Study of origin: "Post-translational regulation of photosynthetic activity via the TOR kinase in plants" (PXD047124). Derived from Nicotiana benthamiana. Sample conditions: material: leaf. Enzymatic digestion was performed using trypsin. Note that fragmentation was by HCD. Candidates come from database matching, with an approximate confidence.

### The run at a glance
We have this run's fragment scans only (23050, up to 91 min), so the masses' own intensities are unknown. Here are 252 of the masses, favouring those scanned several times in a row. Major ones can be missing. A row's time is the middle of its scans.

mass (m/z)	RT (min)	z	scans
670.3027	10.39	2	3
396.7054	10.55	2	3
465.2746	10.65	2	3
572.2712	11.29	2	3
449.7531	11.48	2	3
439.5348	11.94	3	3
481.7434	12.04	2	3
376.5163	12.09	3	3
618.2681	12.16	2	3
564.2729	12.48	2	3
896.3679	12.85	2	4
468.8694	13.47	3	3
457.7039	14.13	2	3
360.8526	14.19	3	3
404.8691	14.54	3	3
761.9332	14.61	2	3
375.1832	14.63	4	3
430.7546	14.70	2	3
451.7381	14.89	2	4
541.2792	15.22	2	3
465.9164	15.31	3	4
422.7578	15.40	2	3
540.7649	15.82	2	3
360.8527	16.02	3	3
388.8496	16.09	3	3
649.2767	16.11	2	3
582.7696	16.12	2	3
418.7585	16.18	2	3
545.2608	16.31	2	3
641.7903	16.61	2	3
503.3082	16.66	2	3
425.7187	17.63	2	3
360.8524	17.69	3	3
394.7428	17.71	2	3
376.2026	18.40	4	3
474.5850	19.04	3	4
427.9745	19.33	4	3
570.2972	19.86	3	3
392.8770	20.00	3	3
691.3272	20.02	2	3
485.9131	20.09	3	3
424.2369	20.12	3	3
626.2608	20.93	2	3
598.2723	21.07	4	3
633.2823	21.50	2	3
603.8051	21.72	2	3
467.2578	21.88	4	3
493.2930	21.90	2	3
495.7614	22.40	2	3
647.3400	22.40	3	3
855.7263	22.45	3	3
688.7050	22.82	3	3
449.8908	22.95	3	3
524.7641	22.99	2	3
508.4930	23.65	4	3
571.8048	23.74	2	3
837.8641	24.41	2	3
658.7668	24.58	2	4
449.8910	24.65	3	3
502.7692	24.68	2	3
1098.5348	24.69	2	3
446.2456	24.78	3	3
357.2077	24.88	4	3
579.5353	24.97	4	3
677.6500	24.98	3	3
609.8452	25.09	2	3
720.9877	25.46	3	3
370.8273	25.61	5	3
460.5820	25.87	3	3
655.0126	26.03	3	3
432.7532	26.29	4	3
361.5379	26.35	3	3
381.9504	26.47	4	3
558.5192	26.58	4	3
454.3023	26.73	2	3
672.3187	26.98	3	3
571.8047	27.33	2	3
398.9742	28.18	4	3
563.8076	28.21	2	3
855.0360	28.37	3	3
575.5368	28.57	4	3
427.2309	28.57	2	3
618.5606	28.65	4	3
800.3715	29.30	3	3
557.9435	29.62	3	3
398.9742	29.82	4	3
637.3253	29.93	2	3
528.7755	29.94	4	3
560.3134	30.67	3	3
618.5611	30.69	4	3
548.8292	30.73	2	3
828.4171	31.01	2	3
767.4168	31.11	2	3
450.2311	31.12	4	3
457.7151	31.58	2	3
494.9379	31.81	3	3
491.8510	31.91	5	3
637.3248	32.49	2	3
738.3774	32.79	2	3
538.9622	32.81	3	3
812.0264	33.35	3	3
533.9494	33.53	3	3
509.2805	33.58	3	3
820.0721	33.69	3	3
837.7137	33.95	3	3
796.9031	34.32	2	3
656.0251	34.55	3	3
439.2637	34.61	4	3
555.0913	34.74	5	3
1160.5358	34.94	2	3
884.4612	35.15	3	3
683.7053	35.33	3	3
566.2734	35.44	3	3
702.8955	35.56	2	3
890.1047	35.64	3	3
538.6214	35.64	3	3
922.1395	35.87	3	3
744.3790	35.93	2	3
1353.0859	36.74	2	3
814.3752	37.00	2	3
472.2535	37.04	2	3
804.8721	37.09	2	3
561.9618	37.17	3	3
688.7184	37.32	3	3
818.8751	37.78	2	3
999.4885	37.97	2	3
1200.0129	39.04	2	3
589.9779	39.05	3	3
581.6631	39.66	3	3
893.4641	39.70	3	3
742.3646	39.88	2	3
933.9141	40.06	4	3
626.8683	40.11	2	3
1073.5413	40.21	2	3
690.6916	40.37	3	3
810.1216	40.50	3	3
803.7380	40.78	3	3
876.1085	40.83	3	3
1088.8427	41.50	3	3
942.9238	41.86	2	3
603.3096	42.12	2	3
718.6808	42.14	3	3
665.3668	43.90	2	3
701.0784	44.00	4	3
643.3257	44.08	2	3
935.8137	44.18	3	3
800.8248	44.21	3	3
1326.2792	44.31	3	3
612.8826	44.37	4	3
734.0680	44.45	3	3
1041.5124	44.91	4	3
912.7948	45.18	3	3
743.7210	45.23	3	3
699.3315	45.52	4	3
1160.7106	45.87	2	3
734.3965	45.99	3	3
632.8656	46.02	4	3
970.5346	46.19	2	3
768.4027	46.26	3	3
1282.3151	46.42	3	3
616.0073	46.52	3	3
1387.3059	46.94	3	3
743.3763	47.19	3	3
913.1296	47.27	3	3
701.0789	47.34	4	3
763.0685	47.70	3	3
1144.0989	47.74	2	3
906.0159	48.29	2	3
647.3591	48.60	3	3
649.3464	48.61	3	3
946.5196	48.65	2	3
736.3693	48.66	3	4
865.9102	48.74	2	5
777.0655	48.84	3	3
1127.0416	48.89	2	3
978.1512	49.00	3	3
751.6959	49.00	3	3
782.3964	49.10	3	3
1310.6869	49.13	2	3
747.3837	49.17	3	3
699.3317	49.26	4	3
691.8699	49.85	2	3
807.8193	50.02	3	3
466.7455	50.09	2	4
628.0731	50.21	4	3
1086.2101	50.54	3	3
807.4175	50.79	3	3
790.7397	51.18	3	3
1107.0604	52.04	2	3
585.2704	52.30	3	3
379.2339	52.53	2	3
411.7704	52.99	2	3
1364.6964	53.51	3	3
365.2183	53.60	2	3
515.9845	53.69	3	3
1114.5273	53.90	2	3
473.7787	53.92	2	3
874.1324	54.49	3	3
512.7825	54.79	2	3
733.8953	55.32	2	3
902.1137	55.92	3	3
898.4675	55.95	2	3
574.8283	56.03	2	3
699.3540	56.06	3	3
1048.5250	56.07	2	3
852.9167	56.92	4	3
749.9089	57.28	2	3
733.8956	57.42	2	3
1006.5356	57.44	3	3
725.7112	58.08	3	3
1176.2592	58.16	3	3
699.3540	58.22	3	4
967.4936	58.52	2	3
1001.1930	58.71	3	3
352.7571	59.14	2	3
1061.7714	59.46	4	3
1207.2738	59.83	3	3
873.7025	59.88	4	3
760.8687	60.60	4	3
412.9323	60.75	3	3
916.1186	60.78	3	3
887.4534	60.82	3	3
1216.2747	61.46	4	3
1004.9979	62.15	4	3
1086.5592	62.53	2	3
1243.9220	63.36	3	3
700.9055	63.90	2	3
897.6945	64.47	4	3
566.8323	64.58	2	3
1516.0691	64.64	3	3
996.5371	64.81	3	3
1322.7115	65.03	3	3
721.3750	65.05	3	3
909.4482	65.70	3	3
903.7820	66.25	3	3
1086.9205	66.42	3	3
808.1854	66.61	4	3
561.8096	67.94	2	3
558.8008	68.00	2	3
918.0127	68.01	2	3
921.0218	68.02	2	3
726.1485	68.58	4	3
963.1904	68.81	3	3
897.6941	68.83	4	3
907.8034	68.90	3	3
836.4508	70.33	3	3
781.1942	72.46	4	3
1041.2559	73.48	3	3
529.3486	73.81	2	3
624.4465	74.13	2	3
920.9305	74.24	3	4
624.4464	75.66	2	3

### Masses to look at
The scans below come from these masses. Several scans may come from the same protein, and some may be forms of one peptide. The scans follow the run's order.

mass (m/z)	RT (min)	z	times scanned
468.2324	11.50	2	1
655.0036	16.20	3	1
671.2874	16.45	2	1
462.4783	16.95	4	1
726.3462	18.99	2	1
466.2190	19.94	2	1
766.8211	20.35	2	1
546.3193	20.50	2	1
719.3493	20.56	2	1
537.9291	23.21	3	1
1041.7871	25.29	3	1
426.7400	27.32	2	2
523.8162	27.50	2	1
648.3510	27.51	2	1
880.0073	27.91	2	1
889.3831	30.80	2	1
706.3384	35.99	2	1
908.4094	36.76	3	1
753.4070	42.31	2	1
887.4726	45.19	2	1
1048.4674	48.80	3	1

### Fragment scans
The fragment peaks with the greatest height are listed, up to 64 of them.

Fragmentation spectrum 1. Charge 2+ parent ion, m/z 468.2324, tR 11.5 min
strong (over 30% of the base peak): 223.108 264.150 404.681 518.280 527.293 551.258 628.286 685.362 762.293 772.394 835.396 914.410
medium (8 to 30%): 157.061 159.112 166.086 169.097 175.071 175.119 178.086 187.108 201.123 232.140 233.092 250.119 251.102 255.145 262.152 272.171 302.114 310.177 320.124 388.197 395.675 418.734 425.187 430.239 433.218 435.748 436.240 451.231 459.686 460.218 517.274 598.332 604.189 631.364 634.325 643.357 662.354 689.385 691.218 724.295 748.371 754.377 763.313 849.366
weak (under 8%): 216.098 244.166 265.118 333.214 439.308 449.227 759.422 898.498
Annotation:
mz,ion
175.119,y1
272.171,y2
430.239,y4
527.293,y5
264.150,y5++
598.332,y6
685.362,y7
772.394,y8
251.102,b2
255.145,y2-NH3
754.377,y8-H2O
233.092,b2-H2O
320.124,b3-H2O
223.108,a2
Likeliest peptide: YSSAPSAPR
Conf.: almost certain, 99%
Close rivals: none in contention
From: BRISC and BRCA1-A complex member 2 (LOC104210381, A0A1U7UN34, Nicotiana sylvestris)

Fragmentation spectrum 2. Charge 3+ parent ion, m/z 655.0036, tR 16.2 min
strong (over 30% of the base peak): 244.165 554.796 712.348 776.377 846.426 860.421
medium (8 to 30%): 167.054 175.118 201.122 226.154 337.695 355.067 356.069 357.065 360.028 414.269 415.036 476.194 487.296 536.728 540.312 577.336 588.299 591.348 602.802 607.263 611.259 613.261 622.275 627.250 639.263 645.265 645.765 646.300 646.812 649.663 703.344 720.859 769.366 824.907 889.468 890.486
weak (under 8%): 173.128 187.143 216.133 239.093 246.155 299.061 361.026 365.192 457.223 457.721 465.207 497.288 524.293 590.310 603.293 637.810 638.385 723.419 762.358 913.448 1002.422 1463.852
Annotation:
mz,ion
244.165,y2
540.312,y5
769.366,y14++
723.419,b7
497.288,b9++
554.796,b10++
590.310,b11++
712.348,b13++
776.377,b14++
824.907,b15++
860.421,b16++
226.154,y2-H2O
703.344,b13-H2O++
Likeliest peptide: GLVRPAERNDAEDQPAPK
Conf.: almost certain, 99%
Close rivals: none in contention
From: LOW QUALITY PROTEIN: uncharacterized protein LOC104234942 (LOC104234942, A0A1U7XIW6, Nicotiana sylvestris)

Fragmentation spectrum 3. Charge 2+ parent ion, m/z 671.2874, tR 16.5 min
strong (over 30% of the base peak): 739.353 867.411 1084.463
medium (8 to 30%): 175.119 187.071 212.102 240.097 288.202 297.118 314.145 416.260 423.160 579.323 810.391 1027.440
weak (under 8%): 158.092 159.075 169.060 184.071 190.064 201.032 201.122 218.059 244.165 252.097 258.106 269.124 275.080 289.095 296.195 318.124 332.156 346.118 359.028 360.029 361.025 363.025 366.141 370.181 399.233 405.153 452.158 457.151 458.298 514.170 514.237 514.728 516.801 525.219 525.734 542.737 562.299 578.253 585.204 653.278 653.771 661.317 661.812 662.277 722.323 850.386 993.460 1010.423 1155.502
Annotation:
mz,ion
175.119,y1
288.202,y2
416.260,y3
579.323,y4
739.353,y5
810.391,y6
867.411,y7
1027.440,y8
1084.463,y9
542.737,y9++
1155.502,y10
578.253,y10++
187.071,b2
258.106,b3
158.092,y1-NH3
399.233,y3-NH3
562.299,y4-NH3
722.323,y5-NH3
850.386,y7-NH3
1010.423,y8-NH3
169.060,b2-H2O
240.097,b3-H2O
297.118,b4-H2O
457.151,b5-H2O
514.170,b6-H2O
585.204,b7-H2O
159.075,a2
662.277,parent-H2O++
190.064,int. GC[Carbamidomethyl]-CO
218.059,int. GC[Carbamidomethyl]
275.080,int. GC[Carbamidomethyl]G
289.095,int. AGC[Carbamidomethyl]
346.118,int. GAGC[Carbamidomethyl]
452.158,int. C[Carbamidomethyl]YQ
Likeliest peptide: EGAGC[Carbamidomethyl]GAC[Carbamidomethyl]YQIR
Conf.: almost certain, 99%
Close rivals: none in contention
From: Expansin-like A2 (LOC104219177, A0A1U7W0E6, Nicotiana sylvestris)

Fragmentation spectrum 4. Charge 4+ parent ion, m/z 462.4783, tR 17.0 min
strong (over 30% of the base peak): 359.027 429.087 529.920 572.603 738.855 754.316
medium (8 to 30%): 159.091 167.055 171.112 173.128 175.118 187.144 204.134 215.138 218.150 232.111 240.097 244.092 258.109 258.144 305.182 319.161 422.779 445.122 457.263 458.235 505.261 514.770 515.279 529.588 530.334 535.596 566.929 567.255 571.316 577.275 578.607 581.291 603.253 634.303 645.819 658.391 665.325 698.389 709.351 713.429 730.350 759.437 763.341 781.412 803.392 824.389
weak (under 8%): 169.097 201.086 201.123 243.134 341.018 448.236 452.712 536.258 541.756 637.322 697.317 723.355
Annotation:
mz,ion
218.150,y2
305.182,y3
505.261,y5
634.303,y6
763.341,y7
645.819,y11++
738.855,y12++
535.596,y13+++
578.607,y14+++
243.134,b2
201.123,y2-NH3
730.350,y12-NH3++
215.138,a2
159.091,imm. W
Likeliest peptide: IEQWNREKEEAESAK
Conf.: almost certain, 99%
Close rivals: none in contention
From: Splicing factor U2af small subunit B-like (LOC104212648, A0A1U7VEM4, Nicotiana sylvestris)

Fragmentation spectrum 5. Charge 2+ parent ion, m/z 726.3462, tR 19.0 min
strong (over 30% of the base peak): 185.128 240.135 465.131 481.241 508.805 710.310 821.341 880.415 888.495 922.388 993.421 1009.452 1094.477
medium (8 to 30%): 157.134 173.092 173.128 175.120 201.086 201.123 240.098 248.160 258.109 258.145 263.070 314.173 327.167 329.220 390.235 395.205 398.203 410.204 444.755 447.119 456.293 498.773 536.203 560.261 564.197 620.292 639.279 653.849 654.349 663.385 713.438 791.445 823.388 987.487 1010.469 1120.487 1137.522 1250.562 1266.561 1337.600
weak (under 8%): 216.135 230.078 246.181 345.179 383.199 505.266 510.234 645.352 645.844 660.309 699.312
Annotation:
mz,ion
175.120,y1
791.445,y7
888.495,y8
444.755,y8++
263.070,b2
465.131,b4
564.197,b5
447.119,b4-H2O
536.203,a5
Likeliest peptide: M[Oxidation]DSDVPPPEPVPR
Conf.: more likely than not, 70%
Close rivals: none in contention
From: LOW QUALITY PROTEIN: uncharacterized protein LOC104234942 (LOC104234942, A0A1U7XIW6, Nicotiana sylvestris), if the peptide is right

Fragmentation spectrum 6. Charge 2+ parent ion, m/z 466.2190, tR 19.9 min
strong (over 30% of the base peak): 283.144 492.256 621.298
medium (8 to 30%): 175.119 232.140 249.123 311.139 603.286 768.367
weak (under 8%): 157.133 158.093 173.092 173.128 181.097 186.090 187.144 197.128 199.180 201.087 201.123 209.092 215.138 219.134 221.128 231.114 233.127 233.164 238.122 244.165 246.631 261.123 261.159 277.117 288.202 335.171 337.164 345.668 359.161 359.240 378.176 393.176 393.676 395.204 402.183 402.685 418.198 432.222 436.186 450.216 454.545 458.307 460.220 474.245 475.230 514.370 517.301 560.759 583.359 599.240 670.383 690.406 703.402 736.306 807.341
Annotation:
mz,ion
175.119,y1
232.140,y2
395.204,y3
492.256,y4
246.631,y4++
621.298,y5
768.367,y6
311.139,b2
158.093,y1-NH3
378.176,y3-NH3
474.245,y4-H2O
475.230,y4-NH3
238.122,y4-NH3++
603.286,y5-H2O
283.144,a2
233.127,int. PY-CO
249.123,int. FE-CO
261.123,int. PY
277.117,int. FE
Likeliest peptide: YFEPYGR
Conf.: almost certain, 99%
Close rivals: none in contention
From: Serine/arginine-rich splicing factor RS41-like isoform X1 (LOC104214747, A0A1U7V8P4, Nicotiana sylvestris)

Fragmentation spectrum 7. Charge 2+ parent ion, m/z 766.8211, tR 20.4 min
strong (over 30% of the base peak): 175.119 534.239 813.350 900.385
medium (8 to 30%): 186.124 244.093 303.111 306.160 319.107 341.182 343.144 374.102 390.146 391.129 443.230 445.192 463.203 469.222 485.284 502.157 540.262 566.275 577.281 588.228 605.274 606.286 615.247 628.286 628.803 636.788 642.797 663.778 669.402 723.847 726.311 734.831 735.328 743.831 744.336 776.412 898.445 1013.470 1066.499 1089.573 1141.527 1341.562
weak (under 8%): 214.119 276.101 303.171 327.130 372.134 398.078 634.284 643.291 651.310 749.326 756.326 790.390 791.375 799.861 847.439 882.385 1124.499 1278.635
Annotation:
mz,ion
175.119,y1
306.160,y2
469.222,y3
540.262,y4
756.326,y6
813.350,y7
900.385,y8
1013.470,y9
1141.527,y10
882.385,y8-H2O
1124.499,y10-NH3
374.102,b3-H2O
502.157,b4-H2O
615.247,b5-H2O
391.129,int. DM[Oxidation]Q
Likeliest peptide: EDM[Oxidation]QLSGSEAYMR
Conf.: almost certain, 99%
Close rivals: none in contention
From: LOW QUALITY PROTEIN: uncharacterized protein LOC104234942 (LOC104234942, A0A1U7XIW6, Nicotiana sylvestris)

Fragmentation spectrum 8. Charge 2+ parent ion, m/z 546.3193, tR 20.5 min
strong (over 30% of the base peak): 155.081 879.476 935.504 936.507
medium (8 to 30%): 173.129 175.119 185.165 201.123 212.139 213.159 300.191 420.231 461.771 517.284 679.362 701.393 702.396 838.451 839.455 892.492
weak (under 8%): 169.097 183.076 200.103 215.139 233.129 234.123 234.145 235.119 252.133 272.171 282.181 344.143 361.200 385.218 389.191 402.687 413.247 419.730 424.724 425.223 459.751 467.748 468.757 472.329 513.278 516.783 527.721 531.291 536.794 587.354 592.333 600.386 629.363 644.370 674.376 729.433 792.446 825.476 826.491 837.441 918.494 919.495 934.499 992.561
Annotation:
mz,ion
234.145,y2
592.333,y6
679.362,y7
792.446,y8
879.476,y9
992.561,y10
213.159,b2
300.191,b3
644.370,b7
282.181,b3-H2O
185.165,a2
Likeliest peptide: VLSISGSTISK
Conf.: almost certain, 99%
Close rivals: none in contention
From: Peptide-N4-(N-acetyl-beta- glucosaminyl)asparagine amidase A-like (LOC104220039, A0A1U7W3D8, Nicotiana sylvestris)

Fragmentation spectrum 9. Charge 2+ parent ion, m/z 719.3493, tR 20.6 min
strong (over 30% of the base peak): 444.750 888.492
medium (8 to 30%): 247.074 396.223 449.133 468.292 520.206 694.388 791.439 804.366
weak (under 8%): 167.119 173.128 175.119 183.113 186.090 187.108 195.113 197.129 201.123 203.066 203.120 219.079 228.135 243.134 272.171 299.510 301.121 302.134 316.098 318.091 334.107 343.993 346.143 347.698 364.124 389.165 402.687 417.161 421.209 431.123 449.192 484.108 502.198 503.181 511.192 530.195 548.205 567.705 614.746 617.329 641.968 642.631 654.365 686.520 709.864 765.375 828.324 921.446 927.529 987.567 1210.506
Annotation:
mz,ion
175.119,y1
272.171,y2
468.292,y4
694.388,y6
347.698,y6++
791.439,y7
396.223,y7++
888.492,y8
444.750,y8++
987.567,y9
247.074,b2
334.107,b3
449.133,b4
548.205,b5
316.098,b3-H2O
431.123,b4-H2O
530.195,b5-H2O
219.079,a2
520.206,a5
167.119,int. PP-CO
195.113,int. PP
197.129,int. VP
203.066,int. DS
302.134,int. SDV
318.091,int. DSD
417.161,int. DSDV
421.209,int. PPPE
617.329,int. PPPEPV
Likeliest peptide: MDSDVPPPEPVPR as its M+2 isotope
Conf.: almost certain, 99%
Close rivals: none in contention
From: LOW QUALITY PROTEIN: uncharacterized protein LOC104234942 (LOC104234942, A0A1U7XIW6, Nicotiana sylvestris)

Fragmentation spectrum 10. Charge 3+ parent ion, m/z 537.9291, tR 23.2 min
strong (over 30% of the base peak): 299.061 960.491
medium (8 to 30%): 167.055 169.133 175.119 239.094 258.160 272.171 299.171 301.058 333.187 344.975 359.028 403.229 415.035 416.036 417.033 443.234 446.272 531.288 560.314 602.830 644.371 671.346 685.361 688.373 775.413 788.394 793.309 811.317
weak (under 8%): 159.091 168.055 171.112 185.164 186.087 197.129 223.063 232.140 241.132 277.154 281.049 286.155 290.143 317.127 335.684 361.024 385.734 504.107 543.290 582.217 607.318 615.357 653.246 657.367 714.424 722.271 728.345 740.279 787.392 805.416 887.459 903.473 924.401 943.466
Annotation:
mz,ion
175.119,y1
232.140,y2
333.187,y3
446.272,y4
560.314,y5
688.373,y6
582.217,b5
653.246,b6
740.279,b7
811.317,b8
924.401,b9
543.290,y5-NH3
671.346,y6-NH3
335.684,y6-H2O++
722.271,b7-H2O
793.309,b8-H2O
Likeliest peptide: EEDHAASALQNLTGR
Conf.: almost certain, 99%
Close rivals: none in contention
From: Splicing factor U2af small subunit B-like (LOC104212648, A0A1U7VEM4, Nicotiana sylvestris)

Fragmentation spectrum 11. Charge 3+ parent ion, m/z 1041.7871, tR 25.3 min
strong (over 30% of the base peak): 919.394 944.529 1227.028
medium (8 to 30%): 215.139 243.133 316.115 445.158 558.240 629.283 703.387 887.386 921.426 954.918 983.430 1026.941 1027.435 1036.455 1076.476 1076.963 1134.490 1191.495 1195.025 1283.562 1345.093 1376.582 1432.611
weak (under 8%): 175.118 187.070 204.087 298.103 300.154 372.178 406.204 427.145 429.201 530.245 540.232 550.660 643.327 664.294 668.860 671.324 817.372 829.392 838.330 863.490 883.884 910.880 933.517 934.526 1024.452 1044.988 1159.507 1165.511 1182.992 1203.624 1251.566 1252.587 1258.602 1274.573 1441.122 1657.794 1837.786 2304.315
Annotation:
mz,ion
175.118,y1
406.204,y4
664.294,y6
921.426,y9
1036.455,y10
1165.511,y11
1837.786,y17
919.394,y17++
954.918,y18++
983.430,y19++
1026.941,y20++
1076.476,y21++
1191.495,y23++
1227.028,y24++
1283.562,y25++
1376.582,y27++
1441.122,y28++
243.133,b2
372.178,b3
429.201,b4
558.240,b5
671.324,b6
817.372,y8-NH3
910.880,y17-NH3++
1159.507,y23-CH4SO++
1182.992,y23-NH3++
1195.025,y24-CH4SO++
1251.566,y25-CH4SO++
1274.573,y25-H2O++
1432.611,y28-NH3++
540.232,b5-H2O
215.139,a2
530.245,a5
643.327,a6
187.070,int. EG
298.103,int. EEG-H2O
300.154,int. GEI
316.115,int. EEG
445.158,int. EEGE
1027.435,y20++ isotope
Likeliest peptide: IEEGEIADDVSGAPM[Oxidation]DANKEDSAVEEGSSR
Conf.: almost certain, 99%
Close rivals: none in contention
From: a variant or close relative of LOW QUALITY PROTEIN: uncharacterized protein LOC104234942 (LOC104234942, A0A1U7XIW6, Nicotiana sylvestris)

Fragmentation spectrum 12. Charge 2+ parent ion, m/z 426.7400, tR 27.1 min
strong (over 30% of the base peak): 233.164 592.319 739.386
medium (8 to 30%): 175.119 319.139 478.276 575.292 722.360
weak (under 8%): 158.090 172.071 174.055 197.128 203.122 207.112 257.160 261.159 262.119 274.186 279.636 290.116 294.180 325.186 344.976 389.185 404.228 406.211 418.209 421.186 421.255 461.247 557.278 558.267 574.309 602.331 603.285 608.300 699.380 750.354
Annotation:
mz,ion
175.119,y1
274.186,y2
421.255,y3
478.276,y4
592.319,y5
739.386,y6
261.159,b2
158.090,y1-NH3
257.160,y2-NH3
404.228,y3-NH3
461.247,y4-NH3
575.292,y5-NH3
722.360,y6-NH3
233.164,a2
172.071,int. NG
262.119,int. FN
319.139,int. FNG
418.209,int. NGFV
Likeliest peptide: LFNGFVR
Conf.: almost certain, 99%
Close rivals: none in contention
From: GTP diphosphokinase (LOC104242241, A0A1U7XXE4, Nicotiana sylvestris)

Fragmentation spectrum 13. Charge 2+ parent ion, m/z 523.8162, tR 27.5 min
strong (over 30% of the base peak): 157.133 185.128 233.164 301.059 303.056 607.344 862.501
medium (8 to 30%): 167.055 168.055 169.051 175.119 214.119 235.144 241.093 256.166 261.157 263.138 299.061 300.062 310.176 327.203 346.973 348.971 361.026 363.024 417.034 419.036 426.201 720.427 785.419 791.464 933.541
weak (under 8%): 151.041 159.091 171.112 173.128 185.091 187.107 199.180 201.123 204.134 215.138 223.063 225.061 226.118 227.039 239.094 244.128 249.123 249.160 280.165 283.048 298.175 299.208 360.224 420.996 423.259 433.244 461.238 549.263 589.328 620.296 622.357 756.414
Annotation:
mz,ion
310.176,y2
423.259,y3
607.344,y5
720.427,y6
791.464,y7
862.501,y8
933.541,y9
185.128,b2
256.166,b3
327.203,b4
589.328,y5-H2O
157.133,a2
299.208,a4
214.119,int. AAA
280.165,int. IPS-H2O
298.175,int. IPS
461.238,int. PSLY
Likeliest peptide: LAAAIPSLYK
Conf.: almost certain, 99%
Close rivals: none in contention
From: Expansin-like A2 (LOC104219177, A0A1U7W0E6, Nicotiana sylvestris)

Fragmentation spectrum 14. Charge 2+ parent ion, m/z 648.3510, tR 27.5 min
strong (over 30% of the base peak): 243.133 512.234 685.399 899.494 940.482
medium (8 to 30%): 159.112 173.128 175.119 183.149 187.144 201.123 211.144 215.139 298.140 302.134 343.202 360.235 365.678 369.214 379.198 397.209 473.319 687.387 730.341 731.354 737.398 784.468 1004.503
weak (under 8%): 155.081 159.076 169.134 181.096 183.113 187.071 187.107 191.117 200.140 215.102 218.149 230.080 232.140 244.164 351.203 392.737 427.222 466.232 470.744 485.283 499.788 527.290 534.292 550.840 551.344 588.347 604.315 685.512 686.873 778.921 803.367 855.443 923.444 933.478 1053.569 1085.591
Annotation:
mz,ion
175.119,y1
232.140,y2
360.235,y3
473.319,y4
588.347,y5
685.399,y6
343.202,y6++
784.468,y7
392.737,y7++
899.494,y8
499.788,y9++
1085.591,y10
298.140,b3
397.209,b4
512.234,b5
534.292,y10-H2O++
379.198,b4-H2O
183.113,a2
369.214,a4
302.134,int. SVD
Likeliest peptide: [Gln->pyro-Glu]-QVSVDVPDIKGR
Conf.: almost certain, 99%
Close rivals: none in contention
From: ATP-dependent zinc metalloprotease FTSH, chloroplastic (LOC104219263, A0A1U7W0P9, Nicotiana sylvestris)

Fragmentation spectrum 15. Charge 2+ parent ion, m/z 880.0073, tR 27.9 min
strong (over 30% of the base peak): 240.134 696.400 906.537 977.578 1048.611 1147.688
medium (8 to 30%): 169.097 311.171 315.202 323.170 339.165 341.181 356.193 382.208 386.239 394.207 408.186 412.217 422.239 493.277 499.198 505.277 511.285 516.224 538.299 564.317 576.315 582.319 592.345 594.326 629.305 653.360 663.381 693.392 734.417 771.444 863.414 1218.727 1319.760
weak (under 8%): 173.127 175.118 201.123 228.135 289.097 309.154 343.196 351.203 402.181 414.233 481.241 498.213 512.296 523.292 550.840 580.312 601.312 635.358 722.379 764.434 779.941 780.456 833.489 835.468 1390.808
Annotation:
mz,ion
315.202,y3
386.239,y4
696.400,y8
906.537,y10
977.578,y11
1048.611,y12
1147.688,y13
1218.727,y14
1319.760,y15
1390.808,y16
779.941,y18++
201.123,b2
511.285,y6-NH3
582.319,y7-NH3
771.444,y18-NH3++
351.203,b4-H2O
422.239,b5-H2O
523.292,b6-H2O
594.326,b7-H2O
693.392,b8-H2O
764.434,b9-H2O
835.468,b10-H2O
173.127,a2
169.097,int. PA
240.134,int. PAA
311.171,int. PAAA
341.181,int. PAAT
343.196,int. ATAV
382.208,int. PAAAA
412.217,int. PAATA
Likeliest peptide: SIPAATAVAAPIPAAAAPAK
Conf.: almost certain, 99%
Close rivals: none in contention
From: a variant or close relative of Dihydrolipoamide acetyltransferase component of pyruvate dehydrogenase complex (LOC104229812, A0A1U7WQG3, Nicotiana sylvestris)

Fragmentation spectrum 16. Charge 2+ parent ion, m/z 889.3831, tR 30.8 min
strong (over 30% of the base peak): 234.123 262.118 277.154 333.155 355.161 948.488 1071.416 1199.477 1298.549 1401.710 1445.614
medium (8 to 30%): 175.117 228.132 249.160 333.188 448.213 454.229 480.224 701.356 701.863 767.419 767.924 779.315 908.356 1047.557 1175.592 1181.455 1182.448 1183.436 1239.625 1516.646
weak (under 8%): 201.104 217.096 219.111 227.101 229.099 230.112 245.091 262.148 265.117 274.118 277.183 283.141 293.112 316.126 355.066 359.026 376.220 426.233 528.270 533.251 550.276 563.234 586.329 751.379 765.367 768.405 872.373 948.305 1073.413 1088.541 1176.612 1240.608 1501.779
Annotation:
mz,ion
175.117,y1
262.148,y2
333.188,y3
448.213,y4
563.234,y5
779.315,y7
908.356,y8
1071.416,y9
1199.477,y10
1298.549,y11
262.118,b2
333.155,b3
480.224,b4
1181.455,y10-H2O
1182.448,y10-NH3
245.091,b2-NH3
316.126,b3-NH3
234.123,a2
219.111,int. FA
228.132,int. VQ
265.117,int. YE-CO
293.112,int. YE
Likeliest peptide: NFAFVQYESEDDASR
Conf.: almost certain, 99%
Close rivals: none in contention
From: Serine/arginine-rich splicing factor RS41-like isoform X1 (LOC104214747, A0A1U7V8P4, Nicotiana sylvestris)

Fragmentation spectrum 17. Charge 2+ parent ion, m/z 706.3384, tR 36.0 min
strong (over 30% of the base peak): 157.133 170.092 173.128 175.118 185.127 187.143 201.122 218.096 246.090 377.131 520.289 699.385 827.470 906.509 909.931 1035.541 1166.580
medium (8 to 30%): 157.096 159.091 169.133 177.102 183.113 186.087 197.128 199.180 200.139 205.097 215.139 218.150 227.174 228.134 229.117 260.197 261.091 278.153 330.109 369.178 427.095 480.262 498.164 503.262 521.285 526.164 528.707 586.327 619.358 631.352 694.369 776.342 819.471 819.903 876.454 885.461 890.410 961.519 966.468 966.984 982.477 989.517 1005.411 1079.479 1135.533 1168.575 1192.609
Annotation:
mz,ion
175.118,y1
520.289,y4
619.358,y5
819.471,y7
906.509,y8
1035.541,y9
1166.580,y10
246.090,b2
377.131,b3
503.262,y4-NH3
218.096,a2
Likeliest peptide: NMMESLSVPTFR
Conf.: almost certain, 99%
Close rivals: none in contention
From: Dihydrolipoamide acetyltransferase component of pyruvate dehydrogenase complex (LOC104229812, A0A1U7WQG3, Nicotiana sylvestris)

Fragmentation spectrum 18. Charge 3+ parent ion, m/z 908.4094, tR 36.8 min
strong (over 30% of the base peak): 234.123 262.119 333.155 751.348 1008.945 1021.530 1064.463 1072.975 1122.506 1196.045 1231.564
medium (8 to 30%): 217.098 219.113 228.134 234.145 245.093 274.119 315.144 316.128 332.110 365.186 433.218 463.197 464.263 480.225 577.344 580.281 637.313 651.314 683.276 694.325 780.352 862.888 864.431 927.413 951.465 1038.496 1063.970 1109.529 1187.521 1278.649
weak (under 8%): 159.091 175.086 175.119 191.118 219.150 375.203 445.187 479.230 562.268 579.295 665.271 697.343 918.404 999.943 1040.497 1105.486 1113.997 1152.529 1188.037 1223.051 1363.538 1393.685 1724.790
Compared with scan 16, this peptide measures about 945.45 Da heavier. Recurring here: that scan's b2, b3 and b4. Moved by the same mass: scan 16's y3 to 1278.649 (y12 here), y4 to 1393.685 (y13 here), y7 to 1724.790 (y16 here).
Annotation:
mz,ion
234.145,y2
365.186,y3
479.230,y4
580.281,y5
651.314,y6
780.352,y7
1278.649,y12
1393.685,y13
697.343,y13++
1724.790,y16
862.888,y16++
927.413,y17++
1008.945,y18++
1072.975,y19++
1122.506,y20++
1196.045,y21++
1231.564,y22++
262.119,b2
333.155,b3
480.225,b4
579.295,b5
918.404,y17-H2O++
999.943,y18-H2O++
1064.463,y19-NH3++
1187.521,y21-NH3++
1223.051,y22-NH3++
245.093,b2-NH3
315.144,b3-H2O
316.128,b3-NH3
463.197,b4-NH3
562.268,b5-NH3
1063.970,b19-NH3++
1113.997,b20-H2O++
234.123,a2
191.118,int. FA-CO
219.113,int. FA
228.134,int. VQ
332.110,int. SED
375.203,int. FVQ
Likeliest peptide: NFAFVQYESEDDASRALEATNMSK
Conf.: almost certain, 99%
Close rivals: none in contention
From: Serine/arginine-rich splicing factor RS41-like isoform X1 (LOC104214747, A0A1U7V8P4, Nicotiana sylvestris)

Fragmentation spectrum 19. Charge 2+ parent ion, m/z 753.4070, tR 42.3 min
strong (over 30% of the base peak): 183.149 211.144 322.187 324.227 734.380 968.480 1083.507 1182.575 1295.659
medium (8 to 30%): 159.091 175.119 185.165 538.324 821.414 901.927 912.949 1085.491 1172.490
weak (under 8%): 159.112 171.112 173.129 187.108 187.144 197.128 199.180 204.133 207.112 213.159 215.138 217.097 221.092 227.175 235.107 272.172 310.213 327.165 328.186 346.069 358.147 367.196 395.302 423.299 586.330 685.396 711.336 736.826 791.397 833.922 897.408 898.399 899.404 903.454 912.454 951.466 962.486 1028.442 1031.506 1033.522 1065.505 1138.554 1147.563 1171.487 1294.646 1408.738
Annotation:
mz,ion
175.119,y1
322.187,y2
734.380,y6
821.414,y7
968.480,y8
1083.507,y9
1182.575,y10
1295.659,y11
1408.738,y12
211.144,b2
324.227,b3
423.299,b4
538.324,b5
685.396,b6
1065.505,y9-H2O
183.149,a2
395.302,a4
185.165,int. IV-CO
197.128,int. PV
199.180,int. II-CO
207.112,int. FS-CO
213.159,int. IV
217.097,int. FS-H2O
227.175,int. II
235.107,int. FS
328.186,int. IVD
Likeliest peptide: PIIVDFSPVTDFR
Conf.: almost certain, 99%
Close rivals: none in contention
From: Splicing factor U2af small subunit B-like (LOC104212648, A0A1U7VEM4, Nicotiana sylvestris)

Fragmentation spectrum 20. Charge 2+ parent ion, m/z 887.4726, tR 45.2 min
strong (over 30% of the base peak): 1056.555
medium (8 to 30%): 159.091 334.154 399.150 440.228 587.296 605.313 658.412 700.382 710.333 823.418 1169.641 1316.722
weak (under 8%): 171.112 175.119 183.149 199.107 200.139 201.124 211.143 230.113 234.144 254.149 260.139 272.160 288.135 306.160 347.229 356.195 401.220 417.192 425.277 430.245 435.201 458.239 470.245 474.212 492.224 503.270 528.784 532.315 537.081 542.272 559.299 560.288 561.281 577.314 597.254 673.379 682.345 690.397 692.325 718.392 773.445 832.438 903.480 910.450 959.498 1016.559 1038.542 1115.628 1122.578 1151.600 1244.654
Annotation:
mz,ion
234.144,y2
347.229,y3
658.412,y6
773.445,y7
959.498,y9
1056.555,y10
528.784,y10++
1169.641,y11
1316.722,y12
171.112,b2
272.160,b3
458.239,b4
605.313,b5
718.392,b6
1038.542,y10-H2O
254.149,b3-H2O
440.228,b4-H2O
587.296,b5-H2O
700.382,b6-H2O
430.245,a4
577.314,a5
690.397,a6
183.149,int. IP-CO
199.107,int. PT
201.124,int. IS
211.143,int. IP
260.139,int. TW-CO
288.135,int. TW
306.160,int. WF-CO
334.154,int. WF
399.150,int. PGED
401.220,int. LTW
417.192,int. TWF-H2O
425.277,int. PTLI
435.201,int. TWF
597.254,int. PGEDPT
159.091,imm. W
Likeliest peptide: GLTWFIPGEDPTLISK
Conf.: highly likely, 85%
Close rivals: none in contention

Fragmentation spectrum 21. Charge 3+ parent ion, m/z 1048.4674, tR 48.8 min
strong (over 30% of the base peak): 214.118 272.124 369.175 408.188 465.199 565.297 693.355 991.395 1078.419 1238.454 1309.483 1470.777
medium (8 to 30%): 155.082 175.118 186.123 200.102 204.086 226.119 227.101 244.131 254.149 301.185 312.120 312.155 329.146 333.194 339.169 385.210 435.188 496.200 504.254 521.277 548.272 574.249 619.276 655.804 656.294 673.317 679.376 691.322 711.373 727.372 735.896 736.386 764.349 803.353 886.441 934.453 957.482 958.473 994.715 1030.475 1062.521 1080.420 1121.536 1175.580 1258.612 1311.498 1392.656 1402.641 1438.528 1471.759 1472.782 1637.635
Annotation:
mz,ion
333.194,y2
504.254,y4
619.276,y5
991.395,y8
496.200,y8++
1078.419,y9
1238.454,y10
1309.483,y11
1438.528,y12
1637.635,y14
272.124,b3
385.210,b4
548.272,b5
764.349,b7
934.453,b9
1062.521,b10
1175.580,b11
803.353,b8-H2O
1258.612,b12-H2O
244.131,a3
329.146,int. AQE
Likeliest peptide: N[Deamidated]GVIYDTGLQITDIAQEAC[Carbamidomethyl]SPC[Carbamidomethyl]DDGNWK as its M+2 isotope
Conf.: highly likely, 90%
Close rivals: none in contention
From: Expansin-like A2 (LOC104219177, A0A1U7W0E6, Nicotiana sylvestris)

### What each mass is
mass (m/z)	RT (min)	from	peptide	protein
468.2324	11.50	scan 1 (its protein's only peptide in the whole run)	YSSAPSAPR	BRISC and BRCA1-A complex member 2 (A0A1U7UN34) (rests on one peptide)
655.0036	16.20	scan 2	GLVRPAERNDAEDQPAPK	LOW QUALITY PROTEIN: uncharacterized protein LOC104234942 (A0A1U7XIW6)
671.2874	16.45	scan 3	EGAGC[Carbamidomethyl]GAC[Carbamidomethyl]YQIR	Expansin-like A2 (A0A1U7W0E6)
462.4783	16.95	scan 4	IEQWNREKEEAESAK	Splicing factor U2af small subunit B-like (A0A1U7VEM4)
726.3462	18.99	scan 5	M[Oxidation]DSDVPPPEPVPR (uncertain)	LOW QUALITY PROTEIN: uncharacterized protein LOC104234942 (A0A1U7XIW6), if the peptide is right
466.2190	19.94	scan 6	YFEPYGR	Serine/arginine-rich splicing factor RS41-like isoform X1 (A0A1U7V8P4)
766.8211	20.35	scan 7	EDM[Oxidation]QLSGSEAYMR	LOW QUALITY PROTEIN: uncharacterized protein LOC104234942 (A0A1U7XIW6)
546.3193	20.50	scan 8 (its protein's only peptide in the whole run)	VLSISGSTISK	Peptide-N4-(N-acetyl-beta- glucosaminyl)asparagine amidase A-like (A0A1U7W3D8) (rests on one peptide)
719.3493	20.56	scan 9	MDSDVPPPEPVPR as its M+2 isotope	LOW QUALITY PROTEIN: uncharacterized protein LOC104234942 (A0A1U7XIW6)
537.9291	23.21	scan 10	EEDHAASALQNLTGR	Splicing factor U2af small subunit B-like (A0A1U7VEM4)
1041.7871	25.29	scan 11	IEEGEIADDVSGAPM[Oxidation]DANKEDSAVEEGSSR	a variant or close relative of LOW QUALITY PROTEIN: uncharacterized protein LOC104234942 (A0A1U7XIW6)
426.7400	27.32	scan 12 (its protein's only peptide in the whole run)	LFNGFVR	GTP diphosphokinase (A0A1U7XXE4) (rests on one peptide)
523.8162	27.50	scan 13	LAAAIPSLYK	Expansin-like A2 (A0A1U7W0E6)
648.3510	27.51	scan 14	[Gln->pyro-Glu]-QVSVDVPDIKGR	ATP-dependent zinc metalloprotease FTSH, chloroplastic (A0A1U7W0P9)
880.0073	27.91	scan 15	SIPAATAVAAPIPAAAAPAK	a variant or close relative of Dihydrolipoamide acetyltransferase component of pyruvate dehydrogenase complex (A0A1U7WQG3)
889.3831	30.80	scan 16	NFAFVQYESEDDASR	Serine/arginine-rich splicing factor RS41-like isoform X1 (A0A1U7V8P4)
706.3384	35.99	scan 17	NMMESLSVPTFR	Dihydrolipoamide acetyltransferase component of pyruvate dehydrogenase complex (A0A1U7WQG3)
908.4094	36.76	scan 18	NFAFVQYESEDDASRALEATNMSK	Serine/arginine-rich splicing factor RS41-like isoform X1 (A0A1U7V8P4)
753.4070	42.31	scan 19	PIIVDFSPVTDFR	Splicing factor U2af small subunit B-like (A0A1U7VEM4)
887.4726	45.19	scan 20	GLTWFIPGEDPTLISK	-
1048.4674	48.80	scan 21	N[Deamidated]GVIYDTGLQITDIAQEAC[Carbamidomethyl]SPC[Carbamidomethyl]DDGNWK as its M+2 isotope	Expansin-like A2 (A0A1U7W0E6)

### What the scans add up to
- Scans 2, 7, 9 and 11: 4 peptides of LOW QUALITY PROTEIN: uncharacterized protein LOC104234942 (LOC104234942, A0A1U7XIW6, Nicotiana sylvestris) or of its close relatives. Scan 5 may belong here too.
- Scans 3, 13 and 21: 3 peptides of Expansin-like A2 (LOC104219177, A0A1U7W0E6, Nicotiana sylvestris). These scans cover residues 57-78 and 234-261 of its 263 residues.
- Scans 4, 10 and 19: 3 peptides of Splicing factor U2af small subunit B-like (LOC104212648, A0A1U7VEM4, Nicotiana sylvestris). These scans cover residues 118-132, 138-150 and 304-318 of its 347 residues.
- Scans 6, 16 and 18: 3 peptides of Serine/arginine-rich splicing factor RS41-like isoform X1 (LOC104214747, A0A1U7V8P4, Nicotiana sylvestris). These scans cover residues 116-122 and 131-154 of its 252 residues.
- Scans 15 and 17: 2 peptides of Dihydrolipoamide acetyltransferase component of pyruvate dehydrogenase complex (LOC104229812, A0A1U7WQG3, Nicotiana sylvestris) or of its close relatives.